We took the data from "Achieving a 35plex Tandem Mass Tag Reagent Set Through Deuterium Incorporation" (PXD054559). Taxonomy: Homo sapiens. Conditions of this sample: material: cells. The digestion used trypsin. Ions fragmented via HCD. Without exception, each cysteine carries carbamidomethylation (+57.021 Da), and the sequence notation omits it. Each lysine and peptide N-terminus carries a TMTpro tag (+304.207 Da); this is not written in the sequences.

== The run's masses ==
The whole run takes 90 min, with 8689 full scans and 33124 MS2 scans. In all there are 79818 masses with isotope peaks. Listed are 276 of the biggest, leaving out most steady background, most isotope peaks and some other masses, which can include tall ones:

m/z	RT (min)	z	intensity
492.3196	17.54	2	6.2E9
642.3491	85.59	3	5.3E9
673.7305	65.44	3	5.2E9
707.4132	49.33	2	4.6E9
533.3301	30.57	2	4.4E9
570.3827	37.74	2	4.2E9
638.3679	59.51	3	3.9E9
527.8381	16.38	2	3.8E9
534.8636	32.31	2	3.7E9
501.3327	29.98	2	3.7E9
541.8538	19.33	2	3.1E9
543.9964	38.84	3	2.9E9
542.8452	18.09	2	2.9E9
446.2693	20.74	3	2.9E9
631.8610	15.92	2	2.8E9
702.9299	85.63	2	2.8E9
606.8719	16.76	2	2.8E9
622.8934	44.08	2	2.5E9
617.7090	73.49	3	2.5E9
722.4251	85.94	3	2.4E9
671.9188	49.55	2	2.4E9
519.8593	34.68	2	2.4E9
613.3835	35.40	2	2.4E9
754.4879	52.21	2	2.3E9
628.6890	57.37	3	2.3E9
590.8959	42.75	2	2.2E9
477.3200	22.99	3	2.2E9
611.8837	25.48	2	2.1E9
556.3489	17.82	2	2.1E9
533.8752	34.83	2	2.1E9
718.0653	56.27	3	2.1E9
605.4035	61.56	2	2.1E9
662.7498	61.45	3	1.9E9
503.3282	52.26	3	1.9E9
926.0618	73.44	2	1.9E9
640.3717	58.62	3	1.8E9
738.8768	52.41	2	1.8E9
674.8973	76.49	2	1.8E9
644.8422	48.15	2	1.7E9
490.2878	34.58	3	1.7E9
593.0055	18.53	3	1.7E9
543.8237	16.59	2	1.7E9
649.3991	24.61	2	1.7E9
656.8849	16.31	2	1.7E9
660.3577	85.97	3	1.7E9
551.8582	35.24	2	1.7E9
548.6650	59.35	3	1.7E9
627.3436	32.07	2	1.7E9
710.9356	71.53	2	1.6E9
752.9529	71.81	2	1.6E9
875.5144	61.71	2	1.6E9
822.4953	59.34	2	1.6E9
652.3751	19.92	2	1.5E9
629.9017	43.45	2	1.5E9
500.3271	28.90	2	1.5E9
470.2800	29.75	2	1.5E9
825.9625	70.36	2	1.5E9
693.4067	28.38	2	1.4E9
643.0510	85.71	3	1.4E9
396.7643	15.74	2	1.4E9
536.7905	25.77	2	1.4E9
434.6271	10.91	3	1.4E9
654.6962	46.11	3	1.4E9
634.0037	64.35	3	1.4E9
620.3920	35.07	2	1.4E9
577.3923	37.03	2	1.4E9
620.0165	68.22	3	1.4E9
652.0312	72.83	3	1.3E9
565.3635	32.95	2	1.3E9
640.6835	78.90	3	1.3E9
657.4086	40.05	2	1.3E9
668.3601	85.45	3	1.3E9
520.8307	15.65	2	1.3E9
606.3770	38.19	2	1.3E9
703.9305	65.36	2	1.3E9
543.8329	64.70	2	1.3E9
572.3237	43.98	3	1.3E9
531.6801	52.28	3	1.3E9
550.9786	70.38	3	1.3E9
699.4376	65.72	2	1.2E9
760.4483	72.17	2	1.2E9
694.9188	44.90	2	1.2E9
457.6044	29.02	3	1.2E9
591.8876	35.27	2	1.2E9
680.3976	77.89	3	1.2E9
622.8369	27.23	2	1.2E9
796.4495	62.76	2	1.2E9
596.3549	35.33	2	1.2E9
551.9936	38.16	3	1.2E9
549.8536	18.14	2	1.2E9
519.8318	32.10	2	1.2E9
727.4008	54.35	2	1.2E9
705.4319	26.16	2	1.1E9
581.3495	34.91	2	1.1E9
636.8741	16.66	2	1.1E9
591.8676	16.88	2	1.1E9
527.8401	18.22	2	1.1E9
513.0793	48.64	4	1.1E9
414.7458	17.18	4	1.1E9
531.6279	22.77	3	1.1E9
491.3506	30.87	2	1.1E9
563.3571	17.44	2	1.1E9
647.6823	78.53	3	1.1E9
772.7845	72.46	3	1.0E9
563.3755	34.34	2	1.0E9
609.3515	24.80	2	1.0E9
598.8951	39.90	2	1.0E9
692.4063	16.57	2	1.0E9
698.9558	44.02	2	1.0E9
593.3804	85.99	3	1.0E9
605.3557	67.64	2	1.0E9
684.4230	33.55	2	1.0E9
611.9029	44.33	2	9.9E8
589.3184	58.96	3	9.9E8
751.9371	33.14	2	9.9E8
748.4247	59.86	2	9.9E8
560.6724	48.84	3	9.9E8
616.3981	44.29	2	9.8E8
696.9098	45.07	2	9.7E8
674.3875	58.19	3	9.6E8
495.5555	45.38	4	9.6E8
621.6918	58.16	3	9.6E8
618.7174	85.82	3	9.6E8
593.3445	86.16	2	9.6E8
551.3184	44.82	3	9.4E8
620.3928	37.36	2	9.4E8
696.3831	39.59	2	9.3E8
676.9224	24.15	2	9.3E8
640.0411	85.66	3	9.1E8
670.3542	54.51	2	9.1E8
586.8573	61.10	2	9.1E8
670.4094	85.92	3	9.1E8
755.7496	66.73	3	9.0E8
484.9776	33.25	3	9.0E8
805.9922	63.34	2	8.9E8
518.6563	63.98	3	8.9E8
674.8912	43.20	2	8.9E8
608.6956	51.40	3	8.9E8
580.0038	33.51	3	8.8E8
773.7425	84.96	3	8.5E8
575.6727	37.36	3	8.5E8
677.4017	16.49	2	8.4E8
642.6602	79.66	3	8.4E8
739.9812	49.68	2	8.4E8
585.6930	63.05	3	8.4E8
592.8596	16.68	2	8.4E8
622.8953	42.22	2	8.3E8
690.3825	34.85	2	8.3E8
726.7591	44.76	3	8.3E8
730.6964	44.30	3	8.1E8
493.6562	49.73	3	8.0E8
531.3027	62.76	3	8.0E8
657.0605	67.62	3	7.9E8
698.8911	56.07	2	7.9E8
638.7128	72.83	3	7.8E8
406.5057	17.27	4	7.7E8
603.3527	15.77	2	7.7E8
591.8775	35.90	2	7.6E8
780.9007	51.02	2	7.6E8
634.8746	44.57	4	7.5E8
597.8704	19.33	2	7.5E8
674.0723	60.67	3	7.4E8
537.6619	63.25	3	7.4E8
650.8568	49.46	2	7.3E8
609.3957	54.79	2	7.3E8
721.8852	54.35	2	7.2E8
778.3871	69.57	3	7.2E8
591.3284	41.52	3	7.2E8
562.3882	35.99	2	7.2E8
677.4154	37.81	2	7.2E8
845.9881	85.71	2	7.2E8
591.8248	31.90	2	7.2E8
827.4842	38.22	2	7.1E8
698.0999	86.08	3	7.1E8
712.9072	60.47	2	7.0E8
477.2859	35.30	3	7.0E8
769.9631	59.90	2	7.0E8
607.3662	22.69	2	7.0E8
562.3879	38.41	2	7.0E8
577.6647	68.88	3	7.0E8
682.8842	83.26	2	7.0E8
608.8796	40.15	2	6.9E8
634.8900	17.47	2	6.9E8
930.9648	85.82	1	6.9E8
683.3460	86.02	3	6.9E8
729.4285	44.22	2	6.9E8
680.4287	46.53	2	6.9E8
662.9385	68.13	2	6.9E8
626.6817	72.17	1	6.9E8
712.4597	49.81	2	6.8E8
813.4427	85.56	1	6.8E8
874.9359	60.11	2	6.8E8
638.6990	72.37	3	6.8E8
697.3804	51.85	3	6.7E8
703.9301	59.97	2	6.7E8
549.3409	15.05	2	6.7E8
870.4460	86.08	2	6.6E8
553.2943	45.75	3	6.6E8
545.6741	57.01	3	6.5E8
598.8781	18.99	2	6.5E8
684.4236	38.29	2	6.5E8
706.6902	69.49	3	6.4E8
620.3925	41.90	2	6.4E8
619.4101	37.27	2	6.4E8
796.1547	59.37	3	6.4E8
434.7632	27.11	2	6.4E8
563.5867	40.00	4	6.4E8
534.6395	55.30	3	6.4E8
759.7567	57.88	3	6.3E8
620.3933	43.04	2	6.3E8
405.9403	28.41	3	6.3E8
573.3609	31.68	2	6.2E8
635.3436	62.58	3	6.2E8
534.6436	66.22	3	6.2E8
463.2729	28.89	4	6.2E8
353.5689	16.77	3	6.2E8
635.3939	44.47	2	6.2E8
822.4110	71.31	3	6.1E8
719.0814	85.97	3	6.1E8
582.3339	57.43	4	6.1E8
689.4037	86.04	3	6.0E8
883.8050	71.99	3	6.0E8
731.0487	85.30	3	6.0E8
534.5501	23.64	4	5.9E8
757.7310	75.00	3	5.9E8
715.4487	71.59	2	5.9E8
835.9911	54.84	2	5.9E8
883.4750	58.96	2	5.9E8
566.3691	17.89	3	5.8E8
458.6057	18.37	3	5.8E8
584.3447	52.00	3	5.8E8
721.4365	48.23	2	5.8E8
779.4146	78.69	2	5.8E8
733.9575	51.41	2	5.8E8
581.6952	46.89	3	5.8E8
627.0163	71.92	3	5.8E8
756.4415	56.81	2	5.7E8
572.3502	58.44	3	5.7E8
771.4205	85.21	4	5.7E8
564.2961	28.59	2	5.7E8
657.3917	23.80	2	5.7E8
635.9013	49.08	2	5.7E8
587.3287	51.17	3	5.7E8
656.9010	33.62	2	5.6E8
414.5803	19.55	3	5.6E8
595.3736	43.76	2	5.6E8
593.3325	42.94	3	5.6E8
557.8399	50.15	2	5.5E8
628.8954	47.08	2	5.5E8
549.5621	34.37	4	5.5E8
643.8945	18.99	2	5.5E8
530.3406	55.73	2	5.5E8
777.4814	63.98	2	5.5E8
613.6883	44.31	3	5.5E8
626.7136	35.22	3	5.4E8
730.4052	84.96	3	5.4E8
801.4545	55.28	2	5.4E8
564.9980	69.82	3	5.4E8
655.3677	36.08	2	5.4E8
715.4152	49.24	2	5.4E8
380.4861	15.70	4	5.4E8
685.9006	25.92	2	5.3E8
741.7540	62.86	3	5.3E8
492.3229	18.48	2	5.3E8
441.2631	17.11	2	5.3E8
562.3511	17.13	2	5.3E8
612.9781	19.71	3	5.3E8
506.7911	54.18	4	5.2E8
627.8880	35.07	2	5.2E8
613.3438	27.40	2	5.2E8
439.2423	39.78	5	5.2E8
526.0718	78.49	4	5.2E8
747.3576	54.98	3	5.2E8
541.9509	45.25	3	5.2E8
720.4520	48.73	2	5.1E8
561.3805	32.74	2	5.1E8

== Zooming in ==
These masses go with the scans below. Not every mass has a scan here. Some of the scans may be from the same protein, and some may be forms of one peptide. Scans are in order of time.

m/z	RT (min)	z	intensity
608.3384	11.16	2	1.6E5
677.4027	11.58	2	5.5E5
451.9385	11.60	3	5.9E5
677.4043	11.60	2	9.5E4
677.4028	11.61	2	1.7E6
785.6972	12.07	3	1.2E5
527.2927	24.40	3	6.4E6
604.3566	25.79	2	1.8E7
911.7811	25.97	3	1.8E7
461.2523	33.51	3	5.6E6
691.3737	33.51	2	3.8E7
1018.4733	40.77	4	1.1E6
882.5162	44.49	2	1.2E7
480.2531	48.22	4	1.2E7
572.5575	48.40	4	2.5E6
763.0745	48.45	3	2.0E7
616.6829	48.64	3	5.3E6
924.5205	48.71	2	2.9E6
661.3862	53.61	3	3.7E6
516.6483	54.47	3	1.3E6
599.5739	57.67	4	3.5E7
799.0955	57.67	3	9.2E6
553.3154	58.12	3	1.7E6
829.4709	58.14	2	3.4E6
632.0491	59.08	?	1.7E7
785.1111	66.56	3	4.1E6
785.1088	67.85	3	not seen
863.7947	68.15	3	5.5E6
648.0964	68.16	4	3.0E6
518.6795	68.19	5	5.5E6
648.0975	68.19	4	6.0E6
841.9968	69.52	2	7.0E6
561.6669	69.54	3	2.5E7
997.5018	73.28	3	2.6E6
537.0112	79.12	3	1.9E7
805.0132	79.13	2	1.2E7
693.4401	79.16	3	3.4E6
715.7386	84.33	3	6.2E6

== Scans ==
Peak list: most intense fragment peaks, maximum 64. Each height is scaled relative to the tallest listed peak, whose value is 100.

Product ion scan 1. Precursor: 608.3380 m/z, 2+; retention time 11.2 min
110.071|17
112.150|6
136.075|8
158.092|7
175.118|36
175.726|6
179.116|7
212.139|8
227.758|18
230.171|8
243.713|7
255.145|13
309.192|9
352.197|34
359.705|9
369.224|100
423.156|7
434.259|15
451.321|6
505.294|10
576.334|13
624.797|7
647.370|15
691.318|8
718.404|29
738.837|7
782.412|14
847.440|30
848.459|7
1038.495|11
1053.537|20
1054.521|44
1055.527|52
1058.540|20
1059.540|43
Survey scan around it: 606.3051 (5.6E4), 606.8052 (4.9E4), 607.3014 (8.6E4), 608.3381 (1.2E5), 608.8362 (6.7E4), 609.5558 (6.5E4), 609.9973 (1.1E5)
Best match: EAAAAEPPR, almost certain
Protein: Clustered mitochondria protein homolog (CLUH, O75153)
Peak labels:
158.09  y1-NH3
175.12  y1
255.15  y2-NH3
352.20  y3-NH3
369.22  y3
434.26  b1
505.29  b2
576.33  b3
647.37  b4
718.40  b5
782.41  y8
847.44  b6

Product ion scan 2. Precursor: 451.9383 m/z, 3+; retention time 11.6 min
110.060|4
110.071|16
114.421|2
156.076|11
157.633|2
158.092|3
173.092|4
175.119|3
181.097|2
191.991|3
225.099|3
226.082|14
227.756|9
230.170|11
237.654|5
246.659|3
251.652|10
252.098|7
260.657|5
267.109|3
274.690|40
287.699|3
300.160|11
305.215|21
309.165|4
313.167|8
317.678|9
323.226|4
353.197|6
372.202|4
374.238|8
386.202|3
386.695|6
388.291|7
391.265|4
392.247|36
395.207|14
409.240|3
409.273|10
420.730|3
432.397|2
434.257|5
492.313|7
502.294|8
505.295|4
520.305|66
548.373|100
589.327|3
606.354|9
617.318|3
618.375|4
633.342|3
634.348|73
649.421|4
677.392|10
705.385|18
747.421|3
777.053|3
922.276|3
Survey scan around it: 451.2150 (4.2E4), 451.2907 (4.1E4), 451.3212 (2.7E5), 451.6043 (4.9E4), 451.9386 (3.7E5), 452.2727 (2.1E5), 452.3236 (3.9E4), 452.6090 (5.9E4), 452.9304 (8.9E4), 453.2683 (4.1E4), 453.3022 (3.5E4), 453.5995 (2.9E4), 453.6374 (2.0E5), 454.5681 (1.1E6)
Best match: SQNATPK, almost certain
Protein: Melanoma-associated antigen D1 (MAGED1, Q9Y5V3)
Peak labels:
173.09  int(AT)
274.69  y2^2
305.22  intact tag
392.25  b1
409.24  y5-NH3^2
492.31  a2
502.29  b2-H2O
520.31  b2
548.37  y2
606.35  a3
617.32  b3-NH3
634.35  b3
649.42  y3
677.39  a4
705.39  b4

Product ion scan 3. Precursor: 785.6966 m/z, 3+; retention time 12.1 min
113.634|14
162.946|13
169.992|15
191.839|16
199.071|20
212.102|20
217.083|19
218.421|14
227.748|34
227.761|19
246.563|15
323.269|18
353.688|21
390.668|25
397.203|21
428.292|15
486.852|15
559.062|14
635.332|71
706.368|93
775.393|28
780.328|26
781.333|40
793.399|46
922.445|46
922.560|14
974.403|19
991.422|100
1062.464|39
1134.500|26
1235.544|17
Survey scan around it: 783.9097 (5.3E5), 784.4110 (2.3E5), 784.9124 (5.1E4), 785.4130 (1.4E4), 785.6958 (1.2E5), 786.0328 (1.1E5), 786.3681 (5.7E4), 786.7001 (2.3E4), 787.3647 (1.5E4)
Best match: DSGAASEQATAAPNPCSSSSR, highly likely
Protein: Lipase maturation factor 2 (LMF2, Q9BU23)
Peak labels:
199.07  int(SE-H2O)
212.10  int(PN)
217.08  int(SE)
390.67  y7^2
635.33  b4
706.37  b5
775.39  b6-H2O
780.33  y7
793.40  b6
922.45  b7
974.40  y9-NH3
991.42  y9
1062.46  y10

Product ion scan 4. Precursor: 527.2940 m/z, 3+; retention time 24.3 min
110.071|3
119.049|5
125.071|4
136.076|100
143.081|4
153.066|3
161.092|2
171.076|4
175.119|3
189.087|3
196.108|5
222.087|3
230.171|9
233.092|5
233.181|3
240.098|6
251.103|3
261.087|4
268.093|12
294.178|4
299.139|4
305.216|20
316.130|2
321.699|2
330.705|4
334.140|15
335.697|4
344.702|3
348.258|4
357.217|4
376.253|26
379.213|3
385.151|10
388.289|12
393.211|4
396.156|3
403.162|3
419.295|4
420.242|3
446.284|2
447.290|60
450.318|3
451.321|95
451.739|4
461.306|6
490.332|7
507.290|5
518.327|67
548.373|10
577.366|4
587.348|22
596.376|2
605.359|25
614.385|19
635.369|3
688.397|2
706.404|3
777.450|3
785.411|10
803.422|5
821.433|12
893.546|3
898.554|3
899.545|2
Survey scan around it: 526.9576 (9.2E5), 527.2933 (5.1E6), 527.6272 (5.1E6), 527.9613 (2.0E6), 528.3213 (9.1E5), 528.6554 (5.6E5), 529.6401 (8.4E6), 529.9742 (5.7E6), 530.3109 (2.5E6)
Best match: unidentified

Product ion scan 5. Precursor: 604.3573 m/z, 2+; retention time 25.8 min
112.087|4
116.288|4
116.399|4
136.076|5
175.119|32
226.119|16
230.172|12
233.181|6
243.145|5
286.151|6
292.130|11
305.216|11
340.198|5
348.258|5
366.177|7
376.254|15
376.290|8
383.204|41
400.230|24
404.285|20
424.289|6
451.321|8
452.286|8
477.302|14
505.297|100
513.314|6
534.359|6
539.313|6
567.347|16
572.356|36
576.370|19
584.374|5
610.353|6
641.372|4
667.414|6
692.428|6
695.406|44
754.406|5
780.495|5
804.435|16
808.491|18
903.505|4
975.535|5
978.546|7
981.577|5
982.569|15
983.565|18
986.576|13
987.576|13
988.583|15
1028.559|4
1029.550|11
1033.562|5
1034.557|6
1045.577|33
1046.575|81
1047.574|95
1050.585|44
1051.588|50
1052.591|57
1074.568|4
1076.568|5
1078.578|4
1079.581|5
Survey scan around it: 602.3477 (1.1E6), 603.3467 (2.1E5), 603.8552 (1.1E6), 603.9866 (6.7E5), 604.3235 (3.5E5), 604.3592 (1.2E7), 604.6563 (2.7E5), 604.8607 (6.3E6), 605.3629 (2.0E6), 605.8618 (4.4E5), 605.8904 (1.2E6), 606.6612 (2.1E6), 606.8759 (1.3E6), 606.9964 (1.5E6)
Best match: VYQIPQR, highly likely
Protein: Kinesin-like protein KIF1C (KIF1C, O43896)
Peak labels:
112.09  imm R-NH3
136.08  imm Y
175.12  y1
286.15  y2-NH3
305.22  intact tag
376.29  a1
383.20  y3-NH3
400.23  y3
404.29  b1
513.31  y4
567.35  b2
641.37  y5
667.41  a3
695.41  b3
780.50  a4
804.44  y6
808.49  b4

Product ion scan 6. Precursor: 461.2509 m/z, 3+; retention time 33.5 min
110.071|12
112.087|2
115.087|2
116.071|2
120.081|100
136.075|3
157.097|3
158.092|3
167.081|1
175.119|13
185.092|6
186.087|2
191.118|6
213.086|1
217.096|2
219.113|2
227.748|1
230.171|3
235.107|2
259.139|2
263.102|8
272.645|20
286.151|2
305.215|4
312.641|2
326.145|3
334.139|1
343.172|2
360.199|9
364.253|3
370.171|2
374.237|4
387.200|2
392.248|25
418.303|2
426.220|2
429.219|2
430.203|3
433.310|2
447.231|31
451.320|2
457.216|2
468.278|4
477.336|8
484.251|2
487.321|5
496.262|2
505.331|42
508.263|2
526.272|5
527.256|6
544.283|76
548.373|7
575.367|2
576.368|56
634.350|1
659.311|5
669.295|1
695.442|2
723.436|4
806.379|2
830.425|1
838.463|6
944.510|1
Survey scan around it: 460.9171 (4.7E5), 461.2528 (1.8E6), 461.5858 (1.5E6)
Best match: SLAFDPSGQR, almost certain
Protein: Probable cytosolic iron-sulfur protein assembly protein CIAO1 (CIAO1, O76071)
Peak labels:
112.09  imm R-NH3
120.08  imm F
157.10  int(PS-CO)
158.09  y1-NH3
167.08  int(PS-H2O)
175.12  y1
185.09  int(PS)
186.09  int(GQ)
191.12  int(AF-CO)
213.09  int(DP)
219.11  int(AF)
235.11  int(FD-CO)
263.10  int(FD)
272.65  y5^2
286.15  y2-NH3
305.22  intact tag
334.14  int(AFD)
343.17  y3-NH3
360.20  y3
364.25  a1
370.17  int(PSGQ)
392.25  b1
429.22  y4-H2O
430.20  y4-NH3
447.23  y4
477.34  a2
487.32  b2-H2O
505.33  b2
526.27  y5-H2O
527.26  y5-NH3
544.28  y5
548.37  a3
576.37  b3
659.31  y6
695.44  a4
723.44  b4
806.38  y7
838.46  b5

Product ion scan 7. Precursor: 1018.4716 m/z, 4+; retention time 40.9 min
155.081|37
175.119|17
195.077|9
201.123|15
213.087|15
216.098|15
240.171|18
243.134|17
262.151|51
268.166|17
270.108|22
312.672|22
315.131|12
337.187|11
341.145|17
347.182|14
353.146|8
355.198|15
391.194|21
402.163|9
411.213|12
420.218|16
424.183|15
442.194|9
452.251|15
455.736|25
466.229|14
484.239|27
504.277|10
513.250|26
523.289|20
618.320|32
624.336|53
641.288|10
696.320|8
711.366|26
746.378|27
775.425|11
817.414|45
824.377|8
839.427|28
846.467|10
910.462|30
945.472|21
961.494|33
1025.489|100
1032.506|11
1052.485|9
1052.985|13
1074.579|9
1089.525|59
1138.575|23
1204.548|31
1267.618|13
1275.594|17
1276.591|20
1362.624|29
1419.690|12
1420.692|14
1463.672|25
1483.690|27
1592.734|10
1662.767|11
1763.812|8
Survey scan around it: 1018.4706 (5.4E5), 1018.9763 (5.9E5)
Best match: M(+15.99)ATSQADIETDPGISEPDGATAQTSADGSQAQNLESR selected as M+1, almost certain
Protein: Melanoma-associated antigen D1 (MAGED1, Q9Y5V3)
Peak labels:
155.08  int(PG)
175.12  y1
201.12  int(IS)
213.09  int(DP)
216.10  int(SQ)
243.13  int(IE)
262.15  y2
268.17  int(PGI)
270.11  int(DPG)
315.13  int(QAD)
341.15  int(PDGA)
355.20  int(PGIS)
391.19  y3
402.16  int(SQAD)
442.19  int(PDGAT)
452.25  b1
484.24  int(PGISE)
504.28  y4
523.29  b2
618.32  y5
624.34  b3
711.37  b4
746.38  y6
775.43  b5-CH4SO
817.41  y7
839.43  b5
846.47  b6-CH4SO
910.46  b6
945.47  y8
961.49  b7-CH4SO
1025.49  b7
1032.51  y9
1052.49  y21^2
1052.99  y21^2 13C
1074.58  b8-CH4SO
1089.53  y10
1138.58  b8
1204.55  y11
1267.62  b9
1275.59  y12
1276.59  y12 13C
1362.62  y13
1419.69  b11-CH4SO
1420.69  b11-CH4SO 13C
1463.67  y14
1483.69  b11
1662.77  y16
1763.81  y17

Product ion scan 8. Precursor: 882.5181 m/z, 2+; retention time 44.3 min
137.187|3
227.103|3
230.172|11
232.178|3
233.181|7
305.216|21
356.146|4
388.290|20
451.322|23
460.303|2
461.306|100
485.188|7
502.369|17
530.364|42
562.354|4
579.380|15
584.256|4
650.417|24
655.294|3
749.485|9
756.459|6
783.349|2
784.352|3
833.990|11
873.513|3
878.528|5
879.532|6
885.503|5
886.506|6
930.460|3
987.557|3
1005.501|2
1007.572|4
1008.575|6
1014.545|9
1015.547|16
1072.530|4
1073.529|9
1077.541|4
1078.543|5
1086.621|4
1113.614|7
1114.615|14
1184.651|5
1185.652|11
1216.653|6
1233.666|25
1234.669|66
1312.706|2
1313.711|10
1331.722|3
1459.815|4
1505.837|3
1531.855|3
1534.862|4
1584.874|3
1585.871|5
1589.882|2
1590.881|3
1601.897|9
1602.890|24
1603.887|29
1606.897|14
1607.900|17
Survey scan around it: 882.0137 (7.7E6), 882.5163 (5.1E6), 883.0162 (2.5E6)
Best match: none found

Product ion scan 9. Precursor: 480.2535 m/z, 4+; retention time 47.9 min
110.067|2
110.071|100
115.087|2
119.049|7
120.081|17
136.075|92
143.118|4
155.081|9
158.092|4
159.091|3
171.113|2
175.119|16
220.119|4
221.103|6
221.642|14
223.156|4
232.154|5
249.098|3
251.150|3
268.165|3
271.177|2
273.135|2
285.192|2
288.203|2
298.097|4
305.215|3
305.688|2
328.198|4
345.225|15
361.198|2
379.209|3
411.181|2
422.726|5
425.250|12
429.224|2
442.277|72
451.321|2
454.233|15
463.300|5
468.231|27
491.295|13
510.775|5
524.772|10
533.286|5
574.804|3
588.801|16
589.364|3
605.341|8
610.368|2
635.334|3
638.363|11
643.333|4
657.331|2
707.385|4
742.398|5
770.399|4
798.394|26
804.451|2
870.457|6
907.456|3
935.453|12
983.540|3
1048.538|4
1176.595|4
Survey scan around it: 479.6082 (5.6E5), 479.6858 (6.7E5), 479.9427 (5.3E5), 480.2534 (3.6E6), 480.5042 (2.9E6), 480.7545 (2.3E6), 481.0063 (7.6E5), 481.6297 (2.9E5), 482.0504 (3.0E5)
Best match: WFCHIQHYPGIR, almost certain
Protein: Eukaryotic translation elongation factor 1 epsilon-1 (EEF1E1, O43324)
Peak labels:
110.07  imm H
120.08  imm F
136.08  imm Y
143.12  int(GI-CO)
155.08  int(PG)
158.09  y1-NH3
159.09  imm W
171.11  int(GI)
175.12  y1
221.64  y4^2
223.16  int(HI-CO)
251.15  int(HI)
268.17  int(PGI)
271.18  y2-NH3
288.20  y2
298.10  int(CH)
305.22  intact tag
328.20  y3-NH3
345.23  y3
379.21  int(HIQ)
411.18  int(CHI)
425.25  y4-NH3
442.28  y4
463.30  a1
468.23  b4^2
491.30  b1
524.77  b5^2
588.80  b6^2
605.34  y5
610.37  a2
638.36  b2
657.33  b7^2
742.40  y6
770.40  a3
798.39  b3
870.46  y7
907.46  a4
935.45  b4
983.54  y8
1048.54  b5
1176.60  b6

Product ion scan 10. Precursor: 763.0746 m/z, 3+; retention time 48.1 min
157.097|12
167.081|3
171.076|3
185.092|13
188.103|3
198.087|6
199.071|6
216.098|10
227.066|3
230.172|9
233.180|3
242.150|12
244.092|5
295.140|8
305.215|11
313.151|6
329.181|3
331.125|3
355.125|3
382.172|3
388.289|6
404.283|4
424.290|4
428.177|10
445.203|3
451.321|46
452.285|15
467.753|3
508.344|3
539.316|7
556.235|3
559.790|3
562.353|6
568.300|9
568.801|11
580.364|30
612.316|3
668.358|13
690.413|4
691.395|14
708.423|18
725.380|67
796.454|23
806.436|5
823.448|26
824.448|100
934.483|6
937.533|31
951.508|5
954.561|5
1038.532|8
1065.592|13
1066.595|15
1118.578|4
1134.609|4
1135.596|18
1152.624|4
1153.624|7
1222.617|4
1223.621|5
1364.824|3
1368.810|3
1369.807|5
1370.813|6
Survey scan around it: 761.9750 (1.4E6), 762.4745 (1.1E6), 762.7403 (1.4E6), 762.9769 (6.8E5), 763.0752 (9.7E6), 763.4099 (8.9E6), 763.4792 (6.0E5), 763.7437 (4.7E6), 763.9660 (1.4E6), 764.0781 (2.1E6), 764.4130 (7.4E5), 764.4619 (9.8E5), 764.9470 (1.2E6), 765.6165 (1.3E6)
Best match: FSEGVLQSPSQDQEK, almost certain
Protein: 182 kDa tankyrase-1-binding protein (TNKS1BP1, Q9C0C2)
Peak labels:
157.10  int(GV)
167.08  int(SP-H2O)
185.09  int(SP)
188.10  int(QS-CO)
198.09  int(QS-H2O)
216.10  int(QS)
242.15  int(LQ)
244.09  int(QD)
295.14  int(QSP-H2O)
305.22  intact tag
313.15  int(QSP)
329.18  int(LQS)
331.13  int(SQD)
424.29  a1
428.18  int(PSQD)
451.32  y1
452.29  b1
539.32  b2
556.24  int(PSQDQ)
559.79  y7-NH3^2
562.35  y2-H2O
568.30  y7^2
568.80  y7^2 13C
580.36  y2
668.36  b3
690.41  y3-H2O
691.40  y3-NH3
708.42  y3
725.38  b4
796.45  a5
806.44  b5-H2O
823.45  y4
824.45  b5
934.48  y5-NH3
937.53  b6
951.51  y5
1038.53  y6
1065.59  b7
1066.60  b7 13C
1134.61  b8-H2O
1135.60  y7
1152.62  b8
1222.62  y8
1223.62  y8 13C

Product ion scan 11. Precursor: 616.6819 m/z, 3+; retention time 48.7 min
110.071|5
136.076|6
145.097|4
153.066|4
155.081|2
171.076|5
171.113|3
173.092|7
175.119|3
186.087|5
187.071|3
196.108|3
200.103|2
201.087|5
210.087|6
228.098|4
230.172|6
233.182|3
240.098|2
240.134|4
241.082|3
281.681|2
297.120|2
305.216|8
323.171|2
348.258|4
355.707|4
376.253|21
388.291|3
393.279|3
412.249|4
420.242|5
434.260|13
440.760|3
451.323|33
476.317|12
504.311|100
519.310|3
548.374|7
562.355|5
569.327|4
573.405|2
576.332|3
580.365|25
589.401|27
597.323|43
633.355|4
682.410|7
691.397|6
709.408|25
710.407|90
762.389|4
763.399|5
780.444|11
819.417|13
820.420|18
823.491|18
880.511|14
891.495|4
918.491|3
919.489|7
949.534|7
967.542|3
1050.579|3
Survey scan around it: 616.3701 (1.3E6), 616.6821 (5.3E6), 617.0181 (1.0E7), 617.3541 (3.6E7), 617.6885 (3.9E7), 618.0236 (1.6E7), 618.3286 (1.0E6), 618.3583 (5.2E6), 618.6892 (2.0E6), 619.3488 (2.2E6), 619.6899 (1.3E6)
Best match: EYLLGSTAEEK, almost certain
Protein: Eukaryotic translation elongation factor 1 epsilon-1 (EEF1E1, O43324)
Peak labels:
136.08  imm Y
145.10  int(TA-CO)
155.08  int(TA-H2O)
171.11  int(LG)
173.09  int(TA)
201.09  int(AE)
281.68  y2-H2O^2
305.22  intact tag
434.26  b1
451.32  y1
562.36  y2-H2O
569.33  a2
580.37  y2
597.32  b2
682.41  a3
691.40  y3-H2O
709.41  y3
710.41  b3
780.44  y4
823.49  b4
880.51  b5
949.53  b6-H2O
967.54  b6
1050.58  b7-H2O

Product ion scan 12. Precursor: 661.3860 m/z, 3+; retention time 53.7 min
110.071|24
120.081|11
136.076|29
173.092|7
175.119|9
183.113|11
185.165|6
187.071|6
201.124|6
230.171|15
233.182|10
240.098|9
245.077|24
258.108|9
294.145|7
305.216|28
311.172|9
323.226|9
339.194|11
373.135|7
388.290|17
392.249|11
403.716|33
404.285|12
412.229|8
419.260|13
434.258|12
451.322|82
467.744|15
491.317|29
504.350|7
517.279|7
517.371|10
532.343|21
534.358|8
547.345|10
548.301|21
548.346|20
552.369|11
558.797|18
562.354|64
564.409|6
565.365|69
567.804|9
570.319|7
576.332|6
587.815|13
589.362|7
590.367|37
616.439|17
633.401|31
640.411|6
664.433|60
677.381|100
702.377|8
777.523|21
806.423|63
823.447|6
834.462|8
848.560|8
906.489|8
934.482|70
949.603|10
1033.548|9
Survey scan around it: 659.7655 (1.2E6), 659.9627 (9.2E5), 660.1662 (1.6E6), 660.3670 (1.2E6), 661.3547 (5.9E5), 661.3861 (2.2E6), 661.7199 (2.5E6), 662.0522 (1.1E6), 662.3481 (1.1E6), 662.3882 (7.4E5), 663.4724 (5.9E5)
Best match: unidentified

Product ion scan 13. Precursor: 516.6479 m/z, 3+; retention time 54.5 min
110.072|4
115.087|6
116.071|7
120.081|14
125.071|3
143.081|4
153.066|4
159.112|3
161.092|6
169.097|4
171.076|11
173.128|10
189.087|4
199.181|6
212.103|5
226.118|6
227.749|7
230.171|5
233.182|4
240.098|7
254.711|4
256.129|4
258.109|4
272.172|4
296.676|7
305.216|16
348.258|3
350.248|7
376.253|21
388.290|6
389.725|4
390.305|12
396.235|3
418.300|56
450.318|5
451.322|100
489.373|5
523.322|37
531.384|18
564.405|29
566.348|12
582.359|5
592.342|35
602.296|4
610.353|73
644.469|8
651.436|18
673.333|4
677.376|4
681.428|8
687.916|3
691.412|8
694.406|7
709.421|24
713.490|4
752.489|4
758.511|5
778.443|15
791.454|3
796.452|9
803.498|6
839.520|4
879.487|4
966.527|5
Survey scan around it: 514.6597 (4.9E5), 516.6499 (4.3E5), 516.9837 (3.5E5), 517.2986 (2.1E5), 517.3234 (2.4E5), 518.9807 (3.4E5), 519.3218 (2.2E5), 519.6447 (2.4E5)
Best match: AFSVSTSLK, almost certain
Protein: Zinc finger protein 791 (ZNF791, Q3KP31)
Peak labels:
120.08  imm F
161.09  int(ST-CO)
171.08  int(ST-H2O)
189.09  int(ST)
305.22  intact tag
348.26  a1
376.25  b1
451.32  y1
523.32  b2
564.41  y2
582.36  a3
592.34  b3-H2O
610.35  b3
651.44  y3
681.43  a4
691.41  b4-H2O
709.42  b4
752.49  y4
778.44  b5-H2O
796.45  b5
839.52  y5
879.49  b6-H2O
966.53  b7-H2O

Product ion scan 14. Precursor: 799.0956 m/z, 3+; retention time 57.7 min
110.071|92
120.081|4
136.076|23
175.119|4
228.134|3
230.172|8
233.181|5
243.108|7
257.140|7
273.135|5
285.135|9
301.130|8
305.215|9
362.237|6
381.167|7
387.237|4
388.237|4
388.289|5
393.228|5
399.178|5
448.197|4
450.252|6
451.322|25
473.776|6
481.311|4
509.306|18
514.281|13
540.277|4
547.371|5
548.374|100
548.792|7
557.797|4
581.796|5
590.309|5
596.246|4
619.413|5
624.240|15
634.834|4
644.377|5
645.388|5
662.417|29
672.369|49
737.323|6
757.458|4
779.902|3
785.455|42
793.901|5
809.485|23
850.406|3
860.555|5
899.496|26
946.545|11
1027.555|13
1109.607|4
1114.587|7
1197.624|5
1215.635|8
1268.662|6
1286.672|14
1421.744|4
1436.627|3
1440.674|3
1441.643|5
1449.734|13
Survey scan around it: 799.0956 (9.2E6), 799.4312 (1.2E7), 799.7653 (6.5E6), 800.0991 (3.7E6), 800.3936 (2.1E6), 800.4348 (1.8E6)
Best match: GFYLNQSTAYHFNPK, almost certain
Protein: Clustered mitochondria protein homolog (CLUH, O75153)
Peak labels:
110.07  imm H
120.08  imm F
136.08  imm Y
228.13  int(LN)
243.11  int(NQ)
257.14  int(HF-CO)
273.14  int(YH-CO)
285.14  int(HF)
301.13  int(YH)
305.22  intact tag
362.24  b1
399.18  int(HFN)
448.20  int(YHF)
451.32  y1
473.78  y5^2
481.31  a2
509.31  b2
548.37  y2
644.38  a3
645.39  y3-NH3
662.42  y3
672.37  b3
757.46  a4
785.46  b4
793.90  b11^2
809.49  y4
899.50  b5
946.55  y5
1027.56  b6
1109.61  y6
1114.59  b7
1197.62  b8-H2O
1215.64  b8
1268.66  b9-H2O
1286.67  b9
1421.74  a10
1449.73  b10

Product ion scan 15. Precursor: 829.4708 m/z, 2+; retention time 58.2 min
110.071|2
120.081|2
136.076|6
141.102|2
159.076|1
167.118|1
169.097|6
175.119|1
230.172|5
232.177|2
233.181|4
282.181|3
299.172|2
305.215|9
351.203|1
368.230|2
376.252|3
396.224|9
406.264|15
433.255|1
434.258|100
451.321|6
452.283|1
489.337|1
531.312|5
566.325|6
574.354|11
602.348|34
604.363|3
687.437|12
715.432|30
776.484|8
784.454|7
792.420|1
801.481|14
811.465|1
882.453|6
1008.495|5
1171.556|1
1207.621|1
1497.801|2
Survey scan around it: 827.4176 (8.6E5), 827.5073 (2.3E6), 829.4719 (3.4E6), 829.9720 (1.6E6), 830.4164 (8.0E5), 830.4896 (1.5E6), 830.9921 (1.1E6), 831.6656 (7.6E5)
Best match: AIDYDPLDK, highly likely
Protein: Low-density lipoprotein receptor-related protein 5 (LRP5, O75197) (or a close relative)
Peak labels:
136.08  imm Y
305.22  intact tag
376.25  b1
451.32  y1
489.34  b2
604.36  b3
776.48  y4
882.45  b5
1207.62  b8

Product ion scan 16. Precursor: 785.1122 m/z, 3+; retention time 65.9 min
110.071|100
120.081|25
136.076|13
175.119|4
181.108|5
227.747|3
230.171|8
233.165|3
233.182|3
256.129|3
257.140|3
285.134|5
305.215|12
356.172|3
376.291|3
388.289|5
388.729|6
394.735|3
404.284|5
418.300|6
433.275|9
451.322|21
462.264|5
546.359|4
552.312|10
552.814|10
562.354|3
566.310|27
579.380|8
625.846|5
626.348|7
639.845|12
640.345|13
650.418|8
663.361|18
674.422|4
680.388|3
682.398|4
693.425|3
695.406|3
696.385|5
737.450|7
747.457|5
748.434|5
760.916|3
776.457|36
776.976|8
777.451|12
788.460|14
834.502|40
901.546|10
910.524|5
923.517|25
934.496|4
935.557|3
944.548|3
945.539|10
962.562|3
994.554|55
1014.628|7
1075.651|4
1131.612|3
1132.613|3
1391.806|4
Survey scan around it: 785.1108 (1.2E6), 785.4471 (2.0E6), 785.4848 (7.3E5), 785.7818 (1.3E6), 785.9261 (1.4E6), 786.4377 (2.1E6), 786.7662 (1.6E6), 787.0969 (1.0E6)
Best match: QTELFAHFIQPSAQK, almost certain
Protein: SWI/SNF-related matrix-associated actin-dependent regulator of chromatin subfamily A member 1 (SMARCA1, P28370)
Peak labels:
110.07  imm H
120.08  imm F
256.13  int(PSA)
257.14  int(HF-CO)
285.13  int(HF)
305.22  intact tag
356.17  int(FAH)
433.28  b1
451.32  y1
562.35  y2-NH3
566.31  b7^2
579.38  y2
639.85  b8^2
640.35  b8^2 13C
650.42  y3
663.36  b3
680.39  y9^2
696.39  b9^2
737.45  y4
776.46  b4
834.50  y5
923.52  b5
944.55  y6-H2O
945.54  y6-NH3
962.56  y6
994.55  b6
1075.65  y7
1131.61  b7
1132.61  b7 13C

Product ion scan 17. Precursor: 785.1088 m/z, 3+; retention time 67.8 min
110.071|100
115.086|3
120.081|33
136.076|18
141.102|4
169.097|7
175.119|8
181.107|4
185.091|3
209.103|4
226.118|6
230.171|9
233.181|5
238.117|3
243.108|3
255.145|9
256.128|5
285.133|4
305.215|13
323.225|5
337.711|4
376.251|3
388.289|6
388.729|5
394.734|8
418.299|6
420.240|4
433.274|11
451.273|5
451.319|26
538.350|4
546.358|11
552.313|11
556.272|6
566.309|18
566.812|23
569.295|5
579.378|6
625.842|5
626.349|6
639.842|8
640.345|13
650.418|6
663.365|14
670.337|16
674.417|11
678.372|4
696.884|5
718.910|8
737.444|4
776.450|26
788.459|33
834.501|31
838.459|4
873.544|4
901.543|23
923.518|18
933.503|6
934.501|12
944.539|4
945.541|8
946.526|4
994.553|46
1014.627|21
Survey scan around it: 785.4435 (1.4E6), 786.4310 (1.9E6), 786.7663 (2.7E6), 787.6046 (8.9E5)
Same precursor as scan 16, but 2 min later. Recurring here: that scan's b6, b7^2, b8^2, y1, y2, y3, y4 and y5.
Best match: QTELFAHFIQPSAQK, almost certain
Protein: SWI/SNF-related matrix-associated actin-dependent regulator of chromatin subfamily A member 1 (SMARCA1, P28370)
Peak labels:
110.07  imm H
120.08  imm F
181.11  int(AH-CO)
185.09  int(PS)
209.10  int(AH)
226.12  int(QP)
238.12  int(PSA-H2O)
256.13  int(PSA)
285.13  int(HF)
305.22  intact tag
433.27  b1
451.32  y1
566.31  b7^2
566.81  b7^2 13C
579.38  y2
639.84  b8^2
650.42  y3
663.37  b3
737.44  y4
776.45  b4
834.50  y5
923.52  b5
944.54  y6-H2O
945.54  y6-NH3
994.55  b6

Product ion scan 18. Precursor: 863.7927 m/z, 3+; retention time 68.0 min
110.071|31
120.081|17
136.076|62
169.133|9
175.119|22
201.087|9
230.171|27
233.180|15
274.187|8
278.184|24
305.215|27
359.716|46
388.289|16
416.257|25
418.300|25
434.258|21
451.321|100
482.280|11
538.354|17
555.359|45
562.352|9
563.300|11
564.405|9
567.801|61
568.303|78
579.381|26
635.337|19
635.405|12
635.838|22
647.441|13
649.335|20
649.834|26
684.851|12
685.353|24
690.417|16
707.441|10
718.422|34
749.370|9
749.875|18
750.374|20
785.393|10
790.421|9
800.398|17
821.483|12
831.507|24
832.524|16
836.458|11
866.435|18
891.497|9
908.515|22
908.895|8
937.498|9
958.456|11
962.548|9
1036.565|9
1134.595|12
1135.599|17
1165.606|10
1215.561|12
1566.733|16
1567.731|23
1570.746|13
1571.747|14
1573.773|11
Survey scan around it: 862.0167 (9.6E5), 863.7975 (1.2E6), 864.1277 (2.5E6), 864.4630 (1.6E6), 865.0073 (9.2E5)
Best match: LHYIMGDYAEALSNQQK, almost certain
Protein: Clustered mitochondria protein homolog (CLUH, O75153)
Peak labels:
110.07  imm H
136.08  imm Y
201.09  int(AE)
278.18  b2^2
305.22  intact tag
359.72  b3^2
416.26  b4^2
418.30  b1
451.32  y1
555.36  b2
562.35  y2-NH3
567.80  b7^2
568.30  b7^2 13C
579.38  y2
649.34  b8^2
649.83  b8^2 13C
684.85  b9^2
707.44  y3
718.42  b3
749.37  b10^2
821.48  y4
831.51  b4
908.52  y5
962.55  b5
1134.60  b7

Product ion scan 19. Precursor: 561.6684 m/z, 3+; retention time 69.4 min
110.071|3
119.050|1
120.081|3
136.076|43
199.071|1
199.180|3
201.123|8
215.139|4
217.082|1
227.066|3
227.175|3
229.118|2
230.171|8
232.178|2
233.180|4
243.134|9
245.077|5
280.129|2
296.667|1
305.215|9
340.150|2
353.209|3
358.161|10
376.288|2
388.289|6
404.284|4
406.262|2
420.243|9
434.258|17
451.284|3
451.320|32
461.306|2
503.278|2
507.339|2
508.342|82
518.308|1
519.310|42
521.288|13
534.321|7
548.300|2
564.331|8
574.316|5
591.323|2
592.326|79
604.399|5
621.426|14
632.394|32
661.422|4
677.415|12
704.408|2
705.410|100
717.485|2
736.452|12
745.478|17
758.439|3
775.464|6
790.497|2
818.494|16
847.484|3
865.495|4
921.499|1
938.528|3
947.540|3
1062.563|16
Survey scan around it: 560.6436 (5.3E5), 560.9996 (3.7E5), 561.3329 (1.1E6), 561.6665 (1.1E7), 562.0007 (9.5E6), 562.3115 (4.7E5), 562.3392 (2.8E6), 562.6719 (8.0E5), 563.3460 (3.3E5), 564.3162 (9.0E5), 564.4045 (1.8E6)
Best match: DTALLEDLGK, almost certain
Protein: Methyltransferase-like 26 (METTL26, Q96S19)
Peak labels:
199.18  int(LL-CO)
201.12  int(DL-CO)
215.14  int(LE-CO)
217.08  int(ED-CO)
227.07  int(ED-H2O)
227.18  int(LL)
229.12  int(DL)
243.13  int(LE)
245.08  int(ED)
305.22  intact tag
340.15  int(LED-H2O)
358.16  int(LED)
420.24  b1
451.32  y1
503.28  b2-H2O
508.34  y2
521.29  b2
564.33  a3
574.32  b3-H2O
592.33  b3
604.40  y3-NH3
621.43  y3
677.42  a4
705.41  b4
736.45  y4
790.50  a5
818.49  b5
847.48  y5-H2O
865.50  y5
947.54  b6
1062.56  b7

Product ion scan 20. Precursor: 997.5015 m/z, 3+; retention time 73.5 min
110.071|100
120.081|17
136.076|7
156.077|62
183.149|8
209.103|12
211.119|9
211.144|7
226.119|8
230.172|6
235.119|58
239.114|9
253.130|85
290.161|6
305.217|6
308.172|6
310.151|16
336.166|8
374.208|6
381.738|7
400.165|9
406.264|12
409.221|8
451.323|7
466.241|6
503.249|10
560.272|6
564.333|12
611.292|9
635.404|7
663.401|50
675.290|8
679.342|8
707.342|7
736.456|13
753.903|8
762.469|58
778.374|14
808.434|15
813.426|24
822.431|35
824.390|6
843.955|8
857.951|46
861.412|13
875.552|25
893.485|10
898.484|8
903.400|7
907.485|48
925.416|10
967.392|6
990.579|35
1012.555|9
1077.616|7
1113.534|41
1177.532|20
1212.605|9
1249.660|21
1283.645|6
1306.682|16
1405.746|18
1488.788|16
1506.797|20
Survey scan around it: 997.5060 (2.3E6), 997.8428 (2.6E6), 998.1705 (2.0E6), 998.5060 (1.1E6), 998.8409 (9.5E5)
Best match: TTGVVLDSGDGVTHAVPIYEGFAM(+15.99)PH, almost certain
Protein: Beta-centractin (ACTR1B, P42025) (or a close relative)
Peak labels:
110.07  imm H
120.08  imm F
136.08  imm Y
156.08  y1
183.15  int(PI-CO)
209.10  int(HA)
211.12  int(TH-CO)
211.14  int(PI)
235.12  y2-H2O
239.11  int(TH)
253.13  y2
305.22  intact tag
308.17  int(HAV)
310.15  int(THA)
336.17  y3-CH4SO
374.21  int(PIY)
400.17  y3
406.26  b1
409.22  int(VTHA)
503.25  int(PIYE)
560.27  int(PIYEG)
564.33  b3
611.29  y6-CH4SO
635.40  a4
663.40  b4
675.29  y6
707.34  int(PIYEGF)
762.47  b5
813.43  b14-H2O^2
822.43  b14^2
857.95  b15^2
875.55  b6
898.48  b16-H2O^2
903.40  y8-CH4SO
907.49  b16^2
967.39  y8
990.58  b7
1012.56  b18^2
1077.62  b8
1113.53  y10-CH4SO
1177.53  y10
1212.61  y11-CH4SO
1249.66  b10
1283.65  y12-CH4SO
1306.68  b11
1405.75  b12
1488.79  b13-H2O
1506.80  b13

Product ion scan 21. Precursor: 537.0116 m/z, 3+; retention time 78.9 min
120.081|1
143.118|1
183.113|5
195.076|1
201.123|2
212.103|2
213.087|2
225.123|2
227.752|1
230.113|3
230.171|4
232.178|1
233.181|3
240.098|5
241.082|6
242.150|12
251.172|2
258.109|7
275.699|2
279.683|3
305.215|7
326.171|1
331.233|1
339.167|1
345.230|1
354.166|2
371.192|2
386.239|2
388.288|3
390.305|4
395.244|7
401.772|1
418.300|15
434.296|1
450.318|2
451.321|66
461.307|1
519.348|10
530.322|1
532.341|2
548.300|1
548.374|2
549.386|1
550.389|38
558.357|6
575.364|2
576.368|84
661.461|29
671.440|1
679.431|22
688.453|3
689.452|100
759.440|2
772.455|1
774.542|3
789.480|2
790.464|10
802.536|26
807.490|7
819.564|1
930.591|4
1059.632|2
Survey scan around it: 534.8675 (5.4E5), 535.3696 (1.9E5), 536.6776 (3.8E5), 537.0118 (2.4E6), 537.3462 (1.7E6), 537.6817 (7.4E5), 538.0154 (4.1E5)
Best match: LTGILQEVK, almost certain
Protein: Kinesin-like protein KIF1C (KIF1C, O43896)
Peak labels:
230.11  int(QE-CO)
240.10  int(QE-H2O)
242.15  int(LQ)
258.11  int(QE)
275.70  y2^2
305.22  intact tag
371.19  int(LQE)
390.31  a1
395.24  y4-H2O^2
418.30  b1
434.30  y1-NH3
451.32  y1
519.35  b2
548.37  a3
550.39  y2
558.36  b3-H2O
576.37  b3
661.46  a4
671.44  b4-H2O
679.43  y3
689.45  b4
774.54  a5
789.48  y4-H2O
790.46  y4-NH3
802.54  b5
807.49  y4
930.59  b6
1059.63  b7

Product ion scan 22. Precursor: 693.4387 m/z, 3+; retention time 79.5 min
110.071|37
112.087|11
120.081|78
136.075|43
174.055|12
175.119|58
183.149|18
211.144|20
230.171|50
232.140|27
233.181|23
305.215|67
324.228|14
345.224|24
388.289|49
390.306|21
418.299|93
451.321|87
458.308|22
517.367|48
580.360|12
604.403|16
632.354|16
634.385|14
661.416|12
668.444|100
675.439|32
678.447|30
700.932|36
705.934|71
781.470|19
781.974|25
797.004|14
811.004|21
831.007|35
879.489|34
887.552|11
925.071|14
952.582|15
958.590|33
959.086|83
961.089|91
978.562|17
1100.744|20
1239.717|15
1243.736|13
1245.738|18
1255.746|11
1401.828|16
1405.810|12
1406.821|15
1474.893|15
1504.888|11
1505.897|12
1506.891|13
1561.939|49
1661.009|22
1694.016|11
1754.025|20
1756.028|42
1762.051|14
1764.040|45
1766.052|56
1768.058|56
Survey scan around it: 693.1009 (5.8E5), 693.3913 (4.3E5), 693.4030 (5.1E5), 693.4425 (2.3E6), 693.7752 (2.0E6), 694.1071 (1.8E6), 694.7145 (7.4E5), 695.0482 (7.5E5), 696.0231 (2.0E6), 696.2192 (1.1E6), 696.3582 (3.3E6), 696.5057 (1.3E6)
Best match: LVSGW(+31.99)VKPIIIGR, highly likely
Protein: Isocitrate dehydrogenase [NADP] cytoplasmic (IDH1, O75874)
Peak labels:
112.09  imm R-NH3
175.12  y1
232.14  y2
305.22  intact tag
324.23  int(PII)
345.22  y3
390.31  a1
418.30  b1
458.31  y4
517.37  b2
604.40  b3
661.42  b4
668.44  y6
700.93  y9-NH3^2
705.93  b7^2
781.47  y11^2
781.97  y11^2 13C
811.00  b9^2
831.01  y12^2
879.49  b5
978.56  b6
1100.74  y7
1474.89  y10
1561.94  y11
1661.01  y12

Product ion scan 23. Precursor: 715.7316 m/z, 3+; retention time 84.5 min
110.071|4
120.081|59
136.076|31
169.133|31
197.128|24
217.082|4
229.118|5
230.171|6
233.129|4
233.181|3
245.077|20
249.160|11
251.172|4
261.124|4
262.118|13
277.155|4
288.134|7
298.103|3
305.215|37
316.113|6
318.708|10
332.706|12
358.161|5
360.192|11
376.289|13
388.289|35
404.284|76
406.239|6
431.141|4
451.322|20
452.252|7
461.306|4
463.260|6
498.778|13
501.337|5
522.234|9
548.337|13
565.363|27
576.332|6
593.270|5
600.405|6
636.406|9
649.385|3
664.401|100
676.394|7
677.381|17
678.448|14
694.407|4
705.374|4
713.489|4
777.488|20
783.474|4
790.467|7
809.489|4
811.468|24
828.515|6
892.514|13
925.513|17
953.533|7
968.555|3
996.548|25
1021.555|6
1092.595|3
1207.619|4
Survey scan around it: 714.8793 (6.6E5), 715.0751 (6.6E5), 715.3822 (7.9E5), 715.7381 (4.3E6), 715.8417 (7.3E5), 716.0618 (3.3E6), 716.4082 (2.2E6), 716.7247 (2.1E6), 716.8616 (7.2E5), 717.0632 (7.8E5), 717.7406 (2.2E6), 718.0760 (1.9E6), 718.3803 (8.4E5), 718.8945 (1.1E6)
Best match: no reliable match

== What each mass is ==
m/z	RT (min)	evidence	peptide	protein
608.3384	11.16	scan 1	EAAAAEPPR	CLUH
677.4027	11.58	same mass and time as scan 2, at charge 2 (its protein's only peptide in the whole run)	SQNATPK	MAGED1 (rests on one peptide)
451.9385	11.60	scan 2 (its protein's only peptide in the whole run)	SQNATPK	MAGED1 (rests on one peptide)
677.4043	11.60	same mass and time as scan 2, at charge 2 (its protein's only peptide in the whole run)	SQNATPK	MAGED1 (rests on one peptide)
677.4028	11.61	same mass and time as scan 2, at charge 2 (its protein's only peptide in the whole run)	SQNATPK	MAGED1 (rests on one peptide)
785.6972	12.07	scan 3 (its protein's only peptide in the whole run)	DSGAASEQATAAPNPCSSSSR	LMF2 (rests on one peptide)
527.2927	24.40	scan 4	unknown	-
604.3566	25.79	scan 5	VYQIPQR	KIF1C
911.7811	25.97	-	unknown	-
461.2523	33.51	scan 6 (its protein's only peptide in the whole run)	SLAFDPSGQR	CIAO1 (rests on one peptide)
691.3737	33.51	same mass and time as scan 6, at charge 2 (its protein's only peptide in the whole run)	SLAFDPSGQR	CIAO1 (rests on one peptide)
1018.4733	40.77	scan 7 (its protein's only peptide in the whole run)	M(+15.99)ATSQADIETDPGISEPDGATAQTSADGSQAQNLESR selected as M+1	MAGED1 (rests on one peptide)
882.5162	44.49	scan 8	unknown	-
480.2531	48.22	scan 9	WFCHIQHYPGIR	EEF1E1
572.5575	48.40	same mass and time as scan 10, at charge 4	FSEGVLQSPSQDQEK	TNKS1BP1
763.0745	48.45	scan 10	FSEGVLQSPSQDQEK	TNKS1BP1
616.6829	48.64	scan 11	EYLLGSTAEEK	EEF1E1
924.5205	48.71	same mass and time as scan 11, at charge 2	EYLLGSTAEEK	EEF1E1
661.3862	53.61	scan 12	unknown	-
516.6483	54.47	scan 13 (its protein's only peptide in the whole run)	AFSVSTSLK	ZNF791 (rests on one peptide)
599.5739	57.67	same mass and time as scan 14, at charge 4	GFYLNQSTAYHFNPK	CLUH
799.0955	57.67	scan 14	GFYLNQSTAYHFNPK	CLUH
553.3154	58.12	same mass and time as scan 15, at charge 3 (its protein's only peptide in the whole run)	AIDYDPLDK	LRP5 (or a close relative) (rests on one peptide)
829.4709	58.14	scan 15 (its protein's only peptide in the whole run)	AIDYDPLDK	LRP5 (or a close relative) (rests on one peptide)
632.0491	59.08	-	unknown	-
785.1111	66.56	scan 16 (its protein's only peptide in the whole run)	QTELFAHFIQPSAQK	SMARCA1 (rests on one peptide)
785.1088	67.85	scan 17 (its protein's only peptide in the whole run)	QTELFAHFIQPSAQK	SMARCA1 (rests on one peptide)
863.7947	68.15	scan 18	LHYIMGDYAEALSNQQK	CLUH
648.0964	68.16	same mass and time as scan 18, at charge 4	LHYIMGDYAEALSNQQK	CLUH
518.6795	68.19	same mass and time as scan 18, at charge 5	LHYIMGDYAEALSNQQK	CLUH
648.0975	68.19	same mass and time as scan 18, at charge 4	LHYIMGDYAEALSNQQK	CLUH
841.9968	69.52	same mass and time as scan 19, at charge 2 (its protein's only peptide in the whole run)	DTALLEDLGK	METTL26 (rests on one peptide)
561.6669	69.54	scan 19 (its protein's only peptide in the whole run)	DTALLEDLGK	METTL26 (rests on one peptide)
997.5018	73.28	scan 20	TTGVVLDSGDGVTHAVPIYEGFAM(+15.99)PH	ACTR1B (or a close relative)
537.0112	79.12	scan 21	LTGILQEVK	KIF1C
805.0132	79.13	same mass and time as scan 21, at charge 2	LTGILQEVK	KIF1C
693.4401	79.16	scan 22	LVSGW(+31.99)VKPIIIGR	IDH1
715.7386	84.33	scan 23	unknown	-

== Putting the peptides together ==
- Scans 1, 14 and 18: 3 peptides of Clustered mitochondria protein homolog (CLUH, O75153). These scans cover residues 14-22, 257-271 and 1029-1045 of its 1309 residues.
- Scans 2 and 7: 2 peptides of Melanoma-associated antigen D1 (MAGED1, Q9Y5V3). These scans cover residues 114-120 and 205-241 of its 778 residues.
- Scans 5 and 21: 2 peptides of Kinesin-like protein KIF1C (KIF1C, O43896). These scans cover residues 725-731 and 840-848 of its 1103 residues.
- Scans 9 and 11: 2 peptides of Eukaryotic translation elongation factor 1 epsilon-1 (EEF1E1, O43324). These scans cover residues 58-68 and 145-156 of its 174 residues.